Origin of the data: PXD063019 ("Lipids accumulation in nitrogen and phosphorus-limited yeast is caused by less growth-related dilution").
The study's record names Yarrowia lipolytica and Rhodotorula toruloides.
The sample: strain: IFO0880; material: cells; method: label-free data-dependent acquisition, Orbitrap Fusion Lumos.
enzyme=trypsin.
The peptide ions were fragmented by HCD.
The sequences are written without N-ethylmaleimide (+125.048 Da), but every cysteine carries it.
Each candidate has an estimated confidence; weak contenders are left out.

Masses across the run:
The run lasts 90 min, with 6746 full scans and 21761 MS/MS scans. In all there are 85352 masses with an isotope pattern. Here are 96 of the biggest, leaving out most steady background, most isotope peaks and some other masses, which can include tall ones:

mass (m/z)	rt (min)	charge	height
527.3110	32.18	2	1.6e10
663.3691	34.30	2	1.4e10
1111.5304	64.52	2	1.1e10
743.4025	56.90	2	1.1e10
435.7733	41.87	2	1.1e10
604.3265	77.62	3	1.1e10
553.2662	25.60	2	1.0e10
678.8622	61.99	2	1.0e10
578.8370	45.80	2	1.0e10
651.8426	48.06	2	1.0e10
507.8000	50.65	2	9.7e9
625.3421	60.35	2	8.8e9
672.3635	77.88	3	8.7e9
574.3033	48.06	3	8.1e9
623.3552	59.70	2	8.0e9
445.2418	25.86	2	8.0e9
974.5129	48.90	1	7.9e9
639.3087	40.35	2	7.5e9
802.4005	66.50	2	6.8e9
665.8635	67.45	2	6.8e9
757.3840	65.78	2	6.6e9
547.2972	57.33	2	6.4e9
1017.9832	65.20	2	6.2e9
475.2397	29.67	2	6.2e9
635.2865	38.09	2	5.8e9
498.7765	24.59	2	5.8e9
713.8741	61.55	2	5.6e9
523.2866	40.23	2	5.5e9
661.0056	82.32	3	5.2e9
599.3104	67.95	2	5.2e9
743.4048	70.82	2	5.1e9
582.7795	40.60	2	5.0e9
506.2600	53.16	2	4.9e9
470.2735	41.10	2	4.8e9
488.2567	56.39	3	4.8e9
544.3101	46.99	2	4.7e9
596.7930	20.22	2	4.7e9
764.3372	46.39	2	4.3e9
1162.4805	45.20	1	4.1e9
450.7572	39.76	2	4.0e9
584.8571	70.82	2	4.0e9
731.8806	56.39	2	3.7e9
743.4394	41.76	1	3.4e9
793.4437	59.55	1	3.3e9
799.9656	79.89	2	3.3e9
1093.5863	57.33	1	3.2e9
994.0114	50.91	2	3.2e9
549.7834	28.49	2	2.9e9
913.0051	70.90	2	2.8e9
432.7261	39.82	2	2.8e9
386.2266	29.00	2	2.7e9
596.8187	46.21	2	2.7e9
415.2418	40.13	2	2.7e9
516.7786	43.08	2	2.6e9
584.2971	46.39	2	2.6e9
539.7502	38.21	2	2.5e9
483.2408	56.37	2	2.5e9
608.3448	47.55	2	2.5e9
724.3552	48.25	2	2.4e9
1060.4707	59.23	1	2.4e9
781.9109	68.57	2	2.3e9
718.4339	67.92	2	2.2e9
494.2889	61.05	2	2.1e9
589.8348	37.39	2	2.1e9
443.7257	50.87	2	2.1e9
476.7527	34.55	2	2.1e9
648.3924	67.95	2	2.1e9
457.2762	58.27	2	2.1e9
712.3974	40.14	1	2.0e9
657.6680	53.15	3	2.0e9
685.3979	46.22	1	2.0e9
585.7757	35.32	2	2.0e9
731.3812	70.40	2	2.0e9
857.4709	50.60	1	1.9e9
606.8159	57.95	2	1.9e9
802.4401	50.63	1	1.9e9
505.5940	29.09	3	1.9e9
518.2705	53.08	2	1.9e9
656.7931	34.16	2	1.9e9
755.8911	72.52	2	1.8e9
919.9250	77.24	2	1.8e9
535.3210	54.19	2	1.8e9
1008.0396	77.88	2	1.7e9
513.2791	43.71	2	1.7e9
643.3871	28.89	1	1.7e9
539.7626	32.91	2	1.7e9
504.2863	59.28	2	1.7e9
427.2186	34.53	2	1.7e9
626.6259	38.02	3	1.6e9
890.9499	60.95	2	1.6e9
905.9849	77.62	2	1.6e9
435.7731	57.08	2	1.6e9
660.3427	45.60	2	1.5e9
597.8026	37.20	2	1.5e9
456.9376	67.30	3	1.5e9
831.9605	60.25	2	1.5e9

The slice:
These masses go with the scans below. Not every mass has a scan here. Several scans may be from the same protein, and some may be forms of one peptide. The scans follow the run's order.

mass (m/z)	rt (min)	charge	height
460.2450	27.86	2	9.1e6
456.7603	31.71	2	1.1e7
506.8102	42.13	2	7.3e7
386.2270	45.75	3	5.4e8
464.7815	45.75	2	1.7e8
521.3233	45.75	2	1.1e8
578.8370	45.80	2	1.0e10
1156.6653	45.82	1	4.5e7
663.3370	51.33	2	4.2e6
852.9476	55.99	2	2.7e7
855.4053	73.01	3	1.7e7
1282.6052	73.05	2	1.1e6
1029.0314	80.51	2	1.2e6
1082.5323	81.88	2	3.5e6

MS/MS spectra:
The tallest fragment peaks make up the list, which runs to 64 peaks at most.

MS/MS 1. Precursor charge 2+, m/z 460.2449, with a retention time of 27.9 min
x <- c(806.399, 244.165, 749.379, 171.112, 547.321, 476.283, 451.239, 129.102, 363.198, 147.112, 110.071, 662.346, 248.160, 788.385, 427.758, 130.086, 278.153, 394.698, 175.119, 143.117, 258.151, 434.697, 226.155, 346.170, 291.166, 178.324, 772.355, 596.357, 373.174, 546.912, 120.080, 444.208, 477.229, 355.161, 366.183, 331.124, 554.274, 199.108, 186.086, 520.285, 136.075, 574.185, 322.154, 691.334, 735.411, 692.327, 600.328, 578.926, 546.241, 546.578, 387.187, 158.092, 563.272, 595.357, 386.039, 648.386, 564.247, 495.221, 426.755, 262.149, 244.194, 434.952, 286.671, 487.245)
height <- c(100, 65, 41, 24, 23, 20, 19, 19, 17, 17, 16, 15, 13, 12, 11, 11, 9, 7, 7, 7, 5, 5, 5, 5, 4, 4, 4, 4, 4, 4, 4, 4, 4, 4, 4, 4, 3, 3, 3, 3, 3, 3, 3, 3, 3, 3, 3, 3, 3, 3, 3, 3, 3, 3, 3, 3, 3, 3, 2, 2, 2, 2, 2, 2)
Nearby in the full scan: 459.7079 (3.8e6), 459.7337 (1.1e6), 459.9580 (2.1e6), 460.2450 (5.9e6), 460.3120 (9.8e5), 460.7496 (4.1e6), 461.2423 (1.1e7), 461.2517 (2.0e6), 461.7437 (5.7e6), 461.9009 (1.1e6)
Best match: IGSN(+0.98)ALTSR [99%]
Source protein: glycine hydroxymethyltransferase (FGENESH: predicted gene_10.321, A0A0K3CKY5)
Fragment annotation:
806.399 → y8+
749.379 → y7+
171.112 → b2+
547.321 → y5+
476.283 → y4+
451.239 → precursor-H2O++
363.198 → y3+
662.346 → y6+
788.385 → y8-H2O+
394.698 → y8-H2O++
175.119 → y1+
143.117 → a2+
346.170 → y3-NH3+
373.174 → b4+
444.208 → b5+
355.161 → b4-H2O+
366.183 → y7-H2O++
331.124 → int GSN(+0.98)A
387.187 → int SN(+0.98)AL
158.092 → y1-NH3+
262.149 → y2+

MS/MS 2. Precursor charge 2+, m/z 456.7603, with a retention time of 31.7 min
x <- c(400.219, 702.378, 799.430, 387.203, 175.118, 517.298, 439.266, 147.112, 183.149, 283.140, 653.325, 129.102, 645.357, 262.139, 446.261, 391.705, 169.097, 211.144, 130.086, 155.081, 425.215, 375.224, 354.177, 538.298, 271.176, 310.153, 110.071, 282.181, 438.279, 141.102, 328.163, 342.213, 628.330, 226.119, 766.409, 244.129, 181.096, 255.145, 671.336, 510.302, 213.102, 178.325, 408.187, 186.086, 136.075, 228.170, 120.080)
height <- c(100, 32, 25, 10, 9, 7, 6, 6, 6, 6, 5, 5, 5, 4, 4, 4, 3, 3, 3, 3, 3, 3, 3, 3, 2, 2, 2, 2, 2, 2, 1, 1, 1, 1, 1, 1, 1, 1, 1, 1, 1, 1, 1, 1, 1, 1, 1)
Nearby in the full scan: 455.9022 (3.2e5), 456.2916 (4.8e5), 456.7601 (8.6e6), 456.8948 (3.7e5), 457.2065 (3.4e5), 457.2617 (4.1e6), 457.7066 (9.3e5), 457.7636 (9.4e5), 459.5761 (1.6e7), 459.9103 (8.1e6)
Best match: LPGQAALDK [99%]
Source protein: RNA binding protein (AAT19DRAFT_11960, A0A2T0AEX6)
Fragment annotation:
400.219 → y8++
702.378 → y7+
799.430 → y8+
517.298 → y5+
147.112 → y1+
183.149 → a2+
283.140 → int PGQ
129.102 → y1-H2O+
645.357 → y6+
262.139 → y2+
446.261 → y4+
391.705 → y8-NH3++
211.144 → b2+
130.086 → y1-NH3+
155.081 → int PG
425.215 → int PGQAA
375.224 → y3+
354.177 → int PGQA
538.298 → b6+
328.163 → int GQAA
628.330 → y6-NH3+
766.409 → b8+
244.129 → y2-H2O+
510.302 → a6+
186.086 → int GQ

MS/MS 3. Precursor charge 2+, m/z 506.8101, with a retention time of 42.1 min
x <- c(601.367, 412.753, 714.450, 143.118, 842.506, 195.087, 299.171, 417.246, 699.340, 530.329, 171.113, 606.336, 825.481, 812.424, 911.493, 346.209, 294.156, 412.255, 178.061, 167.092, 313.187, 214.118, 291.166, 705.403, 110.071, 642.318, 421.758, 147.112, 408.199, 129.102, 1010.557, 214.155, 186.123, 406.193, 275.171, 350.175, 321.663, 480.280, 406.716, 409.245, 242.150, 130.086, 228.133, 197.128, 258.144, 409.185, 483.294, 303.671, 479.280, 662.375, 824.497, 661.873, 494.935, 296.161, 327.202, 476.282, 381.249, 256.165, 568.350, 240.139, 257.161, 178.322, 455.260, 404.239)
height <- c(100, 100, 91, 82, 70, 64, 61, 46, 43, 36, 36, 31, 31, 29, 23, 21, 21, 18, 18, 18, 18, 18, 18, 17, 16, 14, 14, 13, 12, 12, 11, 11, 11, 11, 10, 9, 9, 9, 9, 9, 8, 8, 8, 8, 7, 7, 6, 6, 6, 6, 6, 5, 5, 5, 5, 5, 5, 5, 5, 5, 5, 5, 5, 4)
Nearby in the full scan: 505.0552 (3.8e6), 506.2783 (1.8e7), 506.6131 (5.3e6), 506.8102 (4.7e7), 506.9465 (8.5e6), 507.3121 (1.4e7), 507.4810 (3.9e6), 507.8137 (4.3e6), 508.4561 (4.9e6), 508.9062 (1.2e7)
Best match: AVQIALAAQK [99%]
Source protein: glycine hydroxymethyltransferase (FGENESH: predicted gene_10.321, A0A0K3CKY5)
Fragment annotation:
601.367 → y6+
714.450 → y7+
143.118 → a2+
842.506 → y8+
299.171 → b3+
417.246 → y4+
530.329 → y5+
171.113 → b2+
825.481 → y8-NH3+
346.209 → y3+
412.255 → b4+
313.187 → int QIA
421.758 → y8++
147.112 → y1+
129.102 → y1-H2O+
214.155 → int QI-CO
275.171 → y2+
242.150 → int QI
130.086 → y1-NH3+
228.133 → int VQ
258.144 → y2-NH3+
483.294 → b5+
327.202 → int ALAA
256.165 → int ALA
257.161 → y2-H2O+
Probably co-isolated: GHVNVVVIGHVDSGK/3 at m/z 506.28, with b2+ 195.087, y3+ 291.166, b3+ 294.156, y4+ 406.193, b4+ 408.199, b6+ 606.336, y6+ 642.318, y7+ 699.340, b7+ 705.403, y8+ 812.424, y9+ 911.493, y10+ 1010.557

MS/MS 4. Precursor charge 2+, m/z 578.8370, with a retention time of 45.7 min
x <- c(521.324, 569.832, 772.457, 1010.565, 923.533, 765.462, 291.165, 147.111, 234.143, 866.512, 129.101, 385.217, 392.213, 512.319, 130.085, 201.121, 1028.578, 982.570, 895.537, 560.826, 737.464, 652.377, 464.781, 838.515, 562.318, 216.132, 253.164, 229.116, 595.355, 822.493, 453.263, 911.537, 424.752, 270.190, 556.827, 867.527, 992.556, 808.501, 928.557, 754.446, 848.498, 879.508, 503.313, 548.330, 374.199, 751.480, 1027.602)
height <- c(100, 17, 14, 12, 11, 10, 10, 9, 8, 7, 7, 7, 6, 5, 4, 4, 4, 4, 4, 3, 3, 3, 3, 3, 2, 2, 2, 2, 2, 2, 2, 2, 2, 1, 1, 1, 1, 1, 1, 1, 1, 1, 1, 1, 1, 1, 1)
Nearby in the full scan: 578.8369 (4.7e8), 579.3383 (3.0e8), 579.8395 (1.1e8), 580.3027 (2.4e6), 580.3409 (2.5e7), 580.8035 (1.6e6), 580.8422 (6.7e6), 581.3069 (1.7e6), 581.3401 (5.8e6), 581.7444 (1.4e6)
Best match: DLRPLGLTGSK [99%]
Source protein: glycine hydroxymethyltransferase (FGENESH: predicted gene_10.321, A0A0K3CKY5)
Fragment annotation:
521.324 → y10++
569.832 → precursor-H2O++
772.457 → y8+
1010.565 → b10+
923.533 → b9+
765.462 → b7+
291.165 → y3+
147.111 → y1+
234.143 → y2+
866.512 → b8+
129.101 → y1-H2O+
385.217 → b3+
392.213 → y4+
512.319 → y10-H2O++
130.085 → y1-NH3+
201.121 → a2+
982.570 → a10+
895.537 → a9+
737.464 → a7+
652.377 → b6+
464.781 → y9++
838.515 → a8+
562.318 → y6+
216.132 → y2-H2O+
229.116 → b2+
595.355 → b5+
453.263 → b9-H2O++
911.537 → y9-NH3+
424.752 → b8-H2O++
270.190 → int LR
992.556 → b10-H2O+
928.557 → y9+
754.446 → y8-H2O+
848.498 → b8-H2O+
374.199 → y4-H2O+

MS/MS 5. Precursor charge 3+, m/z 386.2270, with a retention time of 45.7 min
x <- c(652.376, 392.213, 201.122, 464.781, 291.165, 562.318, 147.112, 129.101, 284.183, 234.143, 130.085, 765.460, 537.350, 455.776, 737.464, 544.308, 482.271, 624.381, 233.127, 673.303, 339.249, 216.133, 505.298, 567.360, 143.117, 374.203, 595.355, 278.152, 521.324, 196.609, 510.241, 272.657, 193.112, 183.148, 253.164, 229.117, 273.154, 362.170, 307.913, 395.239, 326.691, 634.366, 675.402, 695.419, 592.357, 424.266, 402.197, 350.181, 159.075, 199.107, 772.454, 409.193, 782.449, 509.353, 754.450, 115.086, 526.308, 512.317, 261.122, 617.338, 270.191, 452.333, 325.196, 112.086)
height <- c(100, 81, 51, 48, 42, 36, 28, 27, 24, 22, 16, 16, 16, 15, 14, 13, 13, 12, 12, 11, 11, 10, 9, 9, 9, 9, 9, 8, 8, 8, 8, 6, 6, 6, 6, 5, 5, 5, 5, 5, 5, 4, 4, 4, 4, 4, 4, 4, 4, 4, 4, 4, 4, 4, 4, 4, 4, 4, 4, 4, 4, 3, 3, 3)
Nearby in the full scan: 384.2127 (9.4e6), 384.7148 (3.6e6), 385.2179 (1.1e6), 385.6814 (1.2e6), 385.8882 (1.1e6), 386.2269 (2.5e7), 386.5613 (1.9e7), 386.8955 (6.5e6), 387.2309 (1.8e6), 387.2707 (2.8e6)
The same neutral mass as scan 4, in a different charge state and at about the same time. Shared peaks include that scan's y1+, y2+, y3+, y4+, y6+, y8+, y9++ and y10++.
Best match: DLRPLGLTGSK [99%]
Source protein: glycine hydroxymethyltransferase (FGENESH: predicted gene_10.321, A0A0K3CKY5)
Fragment annotation:
652.376 → b6+
392.213 → y4+
201.122 → a2+
464.781 → y9++
291.165 → y3+
562.318 → y6+
147.112 → y1+
129.101 → y1-H2O+
234.143 → y2+
130.085 → y1-NH3+
765.460 → b7+
455.776 → y9-H2O++
737.464 → a7+
544.308 → y6-H2O+
482.271 → b4+
624.381 → a6+
233.127 → b4-NH3++
216.133 → y2-H2O+
505.298 → y5+
567.360 → a5+
374.203 → y4-H2O+
595.355 → b5+
521.324 → y10++
196.609 → y4++
272.657 → y6-H2O++
193.112 → b3++
229.117 → b2+
273.154 → y3-H2O+
326.691 → b6++
634.366 → b6-H2O+
675.402 → y7+
424.266 → int RPLG
159.075 → int TG
772.454 → y8+
754.450 → y8-H2O+
512.317 → y10-H2O++
270.191 → int LR
112.086 → immonium R-NH3

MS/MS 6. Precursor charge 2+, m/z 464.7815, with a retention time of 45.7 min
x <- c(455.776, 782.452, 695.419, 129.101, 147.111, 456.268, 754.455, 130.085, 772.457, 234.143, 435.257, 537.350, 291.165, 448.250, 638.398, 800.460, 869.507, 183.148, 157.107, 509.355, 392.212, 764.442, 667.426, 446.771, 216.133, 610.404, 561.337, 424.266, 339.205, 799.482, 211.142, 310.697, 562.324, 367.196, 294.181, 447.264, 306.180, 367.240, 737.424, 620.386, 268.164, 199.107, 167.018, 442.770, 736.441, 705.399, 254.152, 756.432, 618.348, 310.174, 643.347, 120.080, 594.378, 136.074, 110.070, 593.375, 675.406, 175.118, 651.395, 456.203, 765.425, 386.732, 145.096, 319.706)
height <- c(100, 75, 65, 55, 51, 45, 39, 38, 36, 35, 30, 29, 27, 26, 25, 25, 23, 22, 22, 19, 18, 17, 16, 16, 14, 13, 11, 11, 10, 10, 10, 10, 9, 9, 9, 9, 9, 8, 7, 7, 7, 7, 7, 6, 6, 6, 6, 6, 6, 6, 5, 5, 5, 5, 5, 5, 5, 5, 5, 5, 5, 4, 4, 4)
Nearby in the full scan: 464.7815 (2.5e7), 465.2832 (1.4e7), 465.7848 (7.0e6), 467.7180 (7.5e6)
Compared with scan 5, the neutral mass is about 228.11 Da lighter. The two peak together, so the shorter may have broken off the longer in the ion source. Shared peaks include scan 5's y1+, y2+, y3+, y4+, y6+, y7+ and y8+. Moved by the same mass: that scan's b5+ to 367.240 (b3+ here), b6+ to 424.266 (b4+ here), b7+ to 537.350 (b5+ here).
Best match: RPLGLTGSK [99%]
Source protein: glycine hydroxymethyltransferase (FGENESH: predicted gene_10.321, A0A0K3CKY5)
Fragment annotation:
455.776 → precursor-H2O++
782.452 → b8+
695.419 → b7+
129.101 → y1-H2O+
147.111 → y1+
456.268 → precursor-NH3++
754.455 → y8-H2O+
130.085 → y1-NH3+
772.457 → y8+
234.143 → y2+
537.350 → b5+
291.165 → y3+
638.398 → b6+
183.148 → int PL-CO
509.355 → a5+
392.212 → y4+
764.442 → b8-H2O+
667.426 → a7+
216.133 → y2-H2O+
610.404 → a6+
424.266 → b4+
339.205 → b7-H2O++
211.142 → int PL
310.697 → b6-H2O++
562.324 → y6+
367.240 → b3+
620.386 → b6-H2O+
268.164 → int PLG
675.406 → y7+
765.425 → b8-NH3+
386.732 → y8++
319.706 → b6++

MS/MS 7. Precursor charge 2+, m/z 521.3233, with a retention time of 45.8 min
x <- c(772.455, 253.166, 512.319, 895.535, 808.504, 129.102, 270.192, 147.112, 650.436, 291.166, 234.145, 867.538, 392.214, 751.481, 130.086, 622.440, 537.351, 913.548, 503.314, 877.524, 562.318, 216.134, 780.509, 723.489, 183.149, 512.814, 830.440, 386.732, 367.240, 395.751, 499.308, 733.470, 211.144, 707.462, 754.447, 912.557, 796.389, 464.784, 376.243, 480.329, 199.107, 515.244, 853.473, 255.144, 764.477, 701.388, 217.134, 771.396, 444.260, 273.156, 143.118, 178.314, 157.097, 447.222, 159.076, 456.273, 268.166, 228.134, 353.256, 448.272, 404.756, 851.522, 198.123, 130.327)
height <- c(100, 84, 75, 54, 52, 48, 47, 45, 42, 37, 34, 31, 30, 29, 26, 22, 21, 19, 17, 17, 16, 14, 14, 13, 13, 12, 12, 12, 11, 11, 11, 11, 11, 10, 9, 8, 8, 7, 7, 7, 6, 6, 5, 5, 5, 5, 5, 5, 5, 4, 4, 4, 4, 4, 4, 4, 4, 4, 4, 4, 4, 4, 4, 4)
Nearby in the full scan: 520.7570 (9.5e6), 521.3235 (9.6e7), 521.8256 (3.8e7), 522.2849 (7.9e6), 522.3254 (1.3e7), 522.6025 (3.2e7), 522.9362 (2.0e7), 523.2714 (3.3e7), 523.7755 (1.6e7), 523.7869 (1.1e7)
Against scan 6, this peptide measures about 113.08 Da heavier. The two peak together, so the shorter may have broken off the longer in the ion source. Recurring here: scan 6's y1+, y2+, y3+, y4+, y6+, y8+ and y8++. Moved by the same mass, divided by the ion's charge: scan 6's b3+ to 480.329 (b4+ here), b4+ to 537.351 (b5+ here), b5+ to 650.436 (b6+ here), b6+ to 751.481 (b7+ here), b6++ to 376.243 (b7++ here).
Best match: LRPLGLTGSK [99%]
Source protein: glycine hydroxymethyltransferase (FGENESH: predicted gene_10.321, A0A0K3CKY5)
Fragment annotation:
772.455 → y8+
253.166 → b2-NH3+
512.319 → precursor-H2O++
895.535 → b9+
808.504 → b8+
129.102 → y1-H2O+
270.192 → b2+
147.112 → y1+
650.436 → b6+
291.166 → y3+
234.145 → y2+
867.538 → a9+
392.214 → y4+
751.481 → b7+
130.086 → y1-NH3+
622.440 → a6+
537.351 → b5+
877.524 → b9-H2O+
562.318 → y6+
216.134 → y2-H2O+
780.509 → a8+
723.489 → a7+
183.149 → int PL-CO
512.814 → precursor-NH3++
386.732 → y8++
395.751 → b8-H2O++
733.470 → b7-H2O+
211.144 → int PL
754.447 → y8-H2O+
464.784 → y9++
376.243 → b7++
480.329 → b4+
273.156 → y3-H2O+
159.076 → int TG
456.273 → y9-NH3++
268.166 → int PLG
448.272 → b9++
404.756 → b8++

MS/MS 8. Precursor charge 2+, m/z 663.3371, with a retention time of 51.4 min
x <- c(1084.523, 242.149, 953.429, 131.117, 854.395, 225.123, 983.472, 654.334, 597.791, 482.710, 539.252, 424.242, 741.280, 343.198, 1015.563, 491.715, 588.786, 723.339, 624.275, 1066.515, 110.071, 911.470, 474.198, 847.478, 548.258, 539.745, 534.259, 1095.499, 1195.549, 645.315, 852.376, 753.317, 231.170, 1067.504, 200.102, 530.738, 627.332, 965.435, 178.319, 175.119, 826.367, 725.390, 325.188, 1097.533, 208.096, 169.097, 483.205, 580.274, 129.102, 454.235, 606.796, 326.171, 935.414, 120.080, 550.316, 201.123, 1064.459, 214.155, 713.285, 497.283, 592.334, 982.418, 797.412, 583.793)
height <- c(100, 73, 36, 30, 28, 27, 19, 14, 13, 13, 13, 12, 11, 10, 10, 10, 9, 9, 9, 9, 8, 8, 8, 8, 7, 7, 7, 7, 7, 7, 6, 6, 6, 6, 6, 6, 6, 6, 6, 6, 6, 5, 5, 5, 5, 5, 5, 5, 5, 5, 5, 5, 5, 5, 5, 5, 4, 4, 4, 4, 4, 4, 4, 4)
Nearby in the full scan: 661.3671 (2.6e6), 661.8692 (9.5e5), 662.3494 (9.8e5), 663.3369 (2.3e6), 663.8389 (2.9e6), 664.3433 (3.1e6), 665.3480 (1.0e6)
Best match: LQTEGSDNHLVL [99%]
Source protein: glycine hydroxymethyltransferase (FGENESH: predicted gene_10.321, A0A0K3CKY5)
Fragment annotation:
1084.523 → y10+
242.149 → b2+
225.123 → b2-NH3+
983.472 → y9+
654.334 → precursor-H2O++
597.791 → b11++
482.710 → b9-H2O++
539.252 → b10-H2O++
343.198 → b3+
491.715 → b9++
588.786 → b11-H2O++
1066.515 → y10-H2O+
110.071 → immonium H
548.258 → b10++
539.745 → b10-NH3++
534.259 → y10-NH3++
1095.499 → b10+
1195.549 → y11-NH3+
231.170 → y2+
1067.504 → y10-NH3+
325.188 → b3-H2O+
483.205 → b9-NH3++
454.235 → b4-H2O+
606.796 → y11++
326.171 → b3-NH3+
214.155 → a2+
982.418 → b9+
797.412 → y7+

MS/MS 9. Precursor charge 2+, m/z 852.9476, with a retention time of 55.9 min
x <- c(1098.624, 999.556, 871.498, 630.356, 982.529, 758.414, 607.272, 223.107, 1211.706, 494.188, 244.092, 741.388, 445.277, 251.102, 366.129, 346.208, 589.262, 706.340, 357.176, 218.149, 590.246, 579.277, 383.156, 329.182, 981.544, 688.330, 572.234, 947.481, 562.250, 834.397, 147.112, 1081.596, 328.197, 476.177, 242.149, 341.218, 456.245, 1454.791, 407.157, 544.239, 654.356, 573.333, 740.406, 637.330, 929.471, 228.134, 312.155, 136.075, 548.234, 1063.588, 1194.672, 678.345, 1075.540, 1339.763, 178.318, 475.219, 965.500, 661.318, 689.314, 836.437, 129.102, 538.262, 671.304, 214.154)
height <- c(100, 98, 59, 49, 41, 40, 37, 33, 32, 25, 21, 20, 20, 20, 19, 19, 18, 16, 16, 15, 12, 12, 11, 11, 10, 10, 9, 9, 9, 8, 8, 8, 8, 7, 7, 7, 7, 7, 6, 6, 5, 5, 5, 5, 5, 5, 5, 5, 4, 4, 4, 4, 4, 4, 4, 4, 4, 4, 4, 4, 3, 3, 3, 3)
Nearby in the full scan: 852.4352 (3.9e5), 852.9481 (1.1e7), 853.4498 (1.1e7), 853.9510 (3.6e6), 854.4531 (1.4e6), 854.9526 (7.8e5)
Best match: SYDQLVQLQGQVQAK [99%]
Source protein: Splicing factor Cactin (RHTO0S_01e10748g, A0A061AMN4)
Fragment annotation:
1098.624 → y10+
999.556 → y9+
871.498 → y8+
630.356 → y6+
982.529 → y9-NH3+
758.414 → y7+
607.272 → b5+
223.107 → a2+
1211.706 → y11+
494.188 → b4+
244.092 → int DQ
741.388 → y7-NH3+
445.277 → y4+
251.102 → b2+
366.129 → b3+
346.208 → y3+
589.262 → b5-H2O+
706.340 → b6+
357.176 → int DQL
218.149 → y2+
590.246 → b5-NH3+
579.277 → a5+
329.182 → y3-NH3+
688.330 → b6-H2O+
947.481 → b8+
834.397 → b7+
147.112 → y1+
1081.596 → y10-NH3+
328.197 → y3-H2O+
476.177 → b4-H2O+
242.149 → int QL
341.218 → int QLV
456.245 → int DQLV
1454.791 → y13+
407.157 → int YDQ
573.333 → y5+
929.471 → b8-H2O+
228.134 → int VQ
136.075 → immonium Y
1194.672 → y11-NH3+
678.345 → a6+
1075.540 → b9+
1339.763 → y12+
689.314 → b6-NH3+
129.102 → y1-H2O+
214.154 → int QL-CO

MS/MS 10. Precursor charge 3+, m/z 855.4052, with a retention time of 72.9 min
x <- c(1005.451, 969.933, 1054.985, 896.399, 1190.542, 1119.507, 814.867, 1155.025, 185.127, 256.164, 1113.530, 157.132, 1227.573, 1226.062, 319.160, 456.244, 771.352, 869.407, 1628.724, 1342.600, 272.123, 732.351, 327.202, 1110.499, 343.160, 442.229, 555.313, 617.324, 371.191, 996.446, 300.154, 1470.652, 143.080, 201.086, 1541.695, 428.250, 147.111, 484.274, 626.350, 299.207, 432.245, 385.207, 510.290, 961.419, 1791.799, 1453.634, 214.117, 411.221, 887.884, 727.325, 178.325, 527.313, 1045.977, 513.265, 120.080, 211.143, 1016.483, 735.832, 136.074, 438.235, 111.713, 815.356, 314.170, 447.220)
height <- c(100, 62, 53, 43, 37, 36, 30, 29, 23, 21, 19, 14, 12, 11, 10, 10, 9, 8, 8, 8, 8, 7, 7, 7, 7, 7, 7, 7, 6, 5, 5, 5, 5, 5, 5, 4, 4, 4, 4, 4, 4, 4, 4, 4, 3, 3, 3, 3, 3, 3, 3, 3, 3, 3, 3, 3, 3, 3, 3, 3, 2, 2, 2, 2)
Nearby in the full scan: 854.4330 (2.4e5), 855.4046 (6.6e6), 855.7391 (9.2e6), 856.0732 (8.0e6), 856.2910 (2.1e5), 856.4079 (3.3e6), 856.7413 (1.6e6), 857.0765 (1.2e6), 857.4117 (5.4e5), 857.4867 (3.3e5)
Best match: LAAAEVAFYSAQDNPFHDANLGDK [99%]
Source protein: Splicing factor Cactin (RHTO0S_01e10748g, A0A061AMN4)
Fragment annotation:
1005.451 → y18++
969.933 → y17++
1054.985 → y19++
896.399 → y16++
1190.542 → y22++
1119.507 → y20++
814.867 → y15++
1155.025 → y21++
185.127 → b2+
256.164 → b3+
1113.530 → y10+
157.132 → a2+
1227.573 → y11+
1226.062 → y23++
319.160 → y3+
456.244 → b5+
771.352 → y14++
869.407 → y8+
1628.724 → y15+
1342.600 → y12+
272.123 → int AAE
732.351 → y7+
327.202 → b4+
1110.499 → y20-H2O++
343.160 → int AAAE
555.313 → b6+
617.324 → y6+
371.191 → int AAEV
996.446 → y18-H2O++
300.154 → int AEV
1470.652 → y13+
143.080 → int AA
201.086 → int AE
1541.695 → y14+
428.250 → a5+
147.111 → y1+
626.350 → b7+
299.207 → a4+
432.245 → y4+
961.419 → y17-NH3++
1791.799 → y16+
1453.634 → y13-NH3+
214.117 → int AAA
887.884 → y16-NH3++
727.325 → y13-NH3++
1045.977 → y19-H2O++
120.080 → immonium F
1016.483 → y9+
735.832 → y13++
136.074 → immonium Y
438.235 → b5-H2O+
447.220 → int EVAF

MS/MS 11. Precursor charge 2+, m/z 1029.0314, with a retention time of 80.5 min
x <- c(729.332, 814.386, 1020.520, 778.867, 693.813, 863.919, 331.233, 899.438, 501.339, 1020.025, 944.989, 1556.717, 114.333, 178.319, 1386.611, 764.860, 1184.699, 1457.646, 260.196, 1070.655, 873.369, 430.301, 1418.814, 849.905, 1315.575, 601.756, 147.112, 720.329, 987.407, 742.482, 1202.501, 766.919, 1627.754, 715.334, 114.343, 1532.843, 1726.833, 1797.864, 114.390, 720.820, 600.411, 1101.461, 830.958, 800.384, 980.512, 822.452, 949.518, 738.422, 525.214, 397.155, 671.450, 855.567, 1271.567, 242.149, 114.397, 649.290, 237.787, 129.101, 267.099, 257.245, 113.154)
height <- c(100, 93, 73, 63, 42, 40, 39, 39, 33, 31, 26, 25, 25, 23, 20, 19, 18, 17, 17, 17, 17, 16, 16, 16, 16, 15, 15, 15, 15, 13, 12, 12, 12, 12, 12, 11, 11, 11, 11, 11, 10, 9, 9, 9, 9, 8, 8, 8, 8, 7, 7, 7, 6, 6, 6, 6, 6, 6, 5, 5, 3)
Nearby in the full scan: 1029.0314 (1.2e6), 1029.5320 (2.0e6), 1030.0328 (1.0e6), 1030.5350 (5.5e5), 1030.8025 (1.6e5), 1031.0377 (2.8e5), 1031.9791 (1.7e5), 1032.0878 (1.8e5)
Best match: PACQGGPHNNTIAAVAVALK [99%]
Source protein: glycine hydroxymethyltransferase (FGENESH: predicted gene_10.321, A0A0K3CKY5)
Fragment annotation:
729.332 → b14++
814.386 → b16++
1020.520 → precursor-NH3++
778.867 → b15++
693.813 → b13++
863.919 → b17++
331.233 → y3+
899.438 → b18++
501.339 → y5+
1020.025 → precursor-H2O++
944.989 → y18++
1556.717 → b15+
1386.611 → b13+
1184.699 → y12+
1457.646 → b14+
260.196 → y2+
1070.655 → y11+
873.369 → b8+
430.301 → y4+
1418.814 → y14+
1315.575 → b12+
601.756 → b11++
147.112 → y1+
720.329 → b14-H2O++
987.407 → b9+
742.482 → y8+
1202.501 → b11+
766.919 → y16++
1627.754 → b16+
1532.843 → y16+
1726.833 → b17+
1797.864 → b18+
720.820 → b14-NH3++
600.411 → y6+
1101.461 → b10+
830.958 → y17++
980.512 → y19++
822.452 → y17-NH3++
738.422 → y15++
525.214 → b4+
397.155 → b3+
671.450 → y7+
855.567 → y9+
242.149 → int AAV
649.290 → b12-H2O++
129.101 → y1-H2O+

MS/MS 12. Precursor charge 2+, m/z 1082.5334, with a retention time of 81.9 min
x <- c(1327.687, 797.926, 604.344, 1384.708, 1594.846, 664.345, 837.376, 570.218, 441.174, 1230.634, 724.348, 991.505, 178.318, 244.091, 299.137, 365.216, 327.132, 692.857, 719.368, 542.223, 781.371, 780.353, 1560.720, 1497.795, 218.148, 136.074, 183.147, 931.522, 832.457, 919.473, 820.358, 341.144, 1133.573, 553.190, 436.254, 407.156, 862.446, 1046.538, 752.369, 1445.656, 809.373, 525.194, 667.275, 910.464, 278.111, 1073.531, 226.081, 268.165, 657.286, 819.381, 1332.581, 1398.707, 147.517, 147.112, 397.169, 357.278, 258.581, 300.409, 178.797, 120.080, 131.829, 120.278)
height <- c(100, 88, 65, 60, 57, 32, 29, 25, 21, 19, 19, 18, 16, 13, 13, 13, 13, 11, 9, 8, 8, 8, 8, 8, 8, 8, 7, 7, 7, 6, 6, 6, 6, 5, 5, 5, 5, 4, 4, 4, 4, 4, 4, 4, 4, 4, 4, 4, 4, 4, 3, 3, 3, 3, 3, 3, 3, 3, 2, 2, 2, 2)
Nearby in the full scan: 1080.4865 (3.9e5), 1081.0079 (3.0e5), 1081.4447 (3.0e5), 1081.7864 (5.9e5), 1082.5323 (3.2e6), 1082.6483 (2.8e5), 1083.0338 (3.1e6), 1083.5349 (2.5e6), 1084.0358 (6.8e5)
Best match: YYNEPLGPPSDVLDPAAFAK [99%]
Source protein: RNA binding protein (AAT19DRAFT_11960, A0A2T0AEX6)
Fragment annotation:
1327.687 → y13+
797.926 → y16++
604.344 → y6+
1384.708 → y14+
1594.846 → y16+
664.345 → y13++
837.376 → b7+
570.218 → b4+
441.174 → b3+
1230.634 → y12+
244.091 → int NE
299.137 → a2+
365.216 → y3+
327.132 → b2+
692.857 → y14++
719.368 → y7+
542.223 → a4+
780.353 → b6+
1560.720 → b14+
1497.795 → y15+
218.148 → y2+
136.074 → immonium Y
931.522 → y9+
832.457 → y8+
919.473 → y18++
820.358 → b7-NH3+
341.144 → int NEP
1133.573 → y11+
553.190 → b4-NH3+
436.254 → y4+
407.156 → int YNE
862.446 → y17++
1046.538 → y10+
667.275 → b5+
910.464 → y18-H2O++
278.111 → int YN
1073.531 → precursor-H2O++
226.081 → int NE-H2O
268.165 → int PLG
147.112 → y1+
397.169 → int PPSD
120.080 → immonium F

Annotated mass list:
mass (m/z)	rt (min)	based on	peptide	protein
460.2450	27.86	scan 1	IGSN(+0.98)ALTSR	glycine hydroxymethyltransferase (A0A0K3CKY5)
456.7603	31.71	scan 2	LPGQAALDK	RNA binding protein (A0A2T0AEX6)
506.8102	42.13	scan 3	AVQIALAAQK	glycine hydroxymethyltransferase (A0A0K3CKY5)
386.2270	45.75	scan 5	DLRPLGLTGSK	glycine hydroxymethyltransferase (A0A0K3CKY5)
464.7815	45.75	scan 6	RPLGLTGSK	glycine hydroxymethyltransferase (A0A0K3CKY5)
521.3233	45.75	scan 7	LRPLGLTGSK	glycine hydroxymethyltransferase (A0A0K3CKY5)
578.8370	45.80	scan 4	DLRPLGLTGSK	glycine hydroxymethyltransferase (A0A0K3CKY5)
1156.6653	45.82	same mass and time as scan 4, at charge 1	DLRPLGLTGSK	glycine hydroxymethyltransferase (A0A0K3CKY5)
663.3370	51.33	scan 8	LQTEGSDNHLVL	glycine hydroxymethyltransferase (A0A0K3CKY5)
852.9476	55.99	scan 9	SYDQLVQLQGQVQAK	Splicing factor Cactin (A0A061AMN4)
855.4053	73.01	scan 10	LAAAEVAFYSAQDNPFHDANLGDK	Splicing factor Cactin (A0A061AMN4)
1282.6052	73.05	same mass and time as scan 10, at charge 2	LAAAEVAFYSAQDNPFHDANLGDK	Splicing factor Cactin (A0A061AMN4)
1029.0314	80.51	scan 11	PACQGGPHNNTIAAVAVALK	glycine hydroxymethyltransferase (A0A0K3CKY5)
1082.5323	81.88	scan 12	YYNEPLGPPSDVLDPAAFAK	RNA binding protein (A0A2T0AEX6)

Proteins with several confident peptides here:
- Scans 1, 3, 4, 5, 6, 7, 8 and 11: 7 peptides of glycine hydroxymethyltransferase (FGENESH: predicted gene_10.321, A0A0K3CKY5). These scans cover residues 279-298, 330-341, 343-353, 384-392 and 409-418 of its 471 residues.
- Scans 2 and 12: 2 peptides of RNA binding protein (AAT19DRAFT_11960, A0A2T0AEX6). These scans cover residues 32-51 and 160-168 of its 590 residues.
- Scans 9 and 10: 2 peptides of Splicing factor Cactin (RHTO0S_01e10748g, A0A061AMN4). These scans cover residues 144-167 and 387-401 of its 714 residues.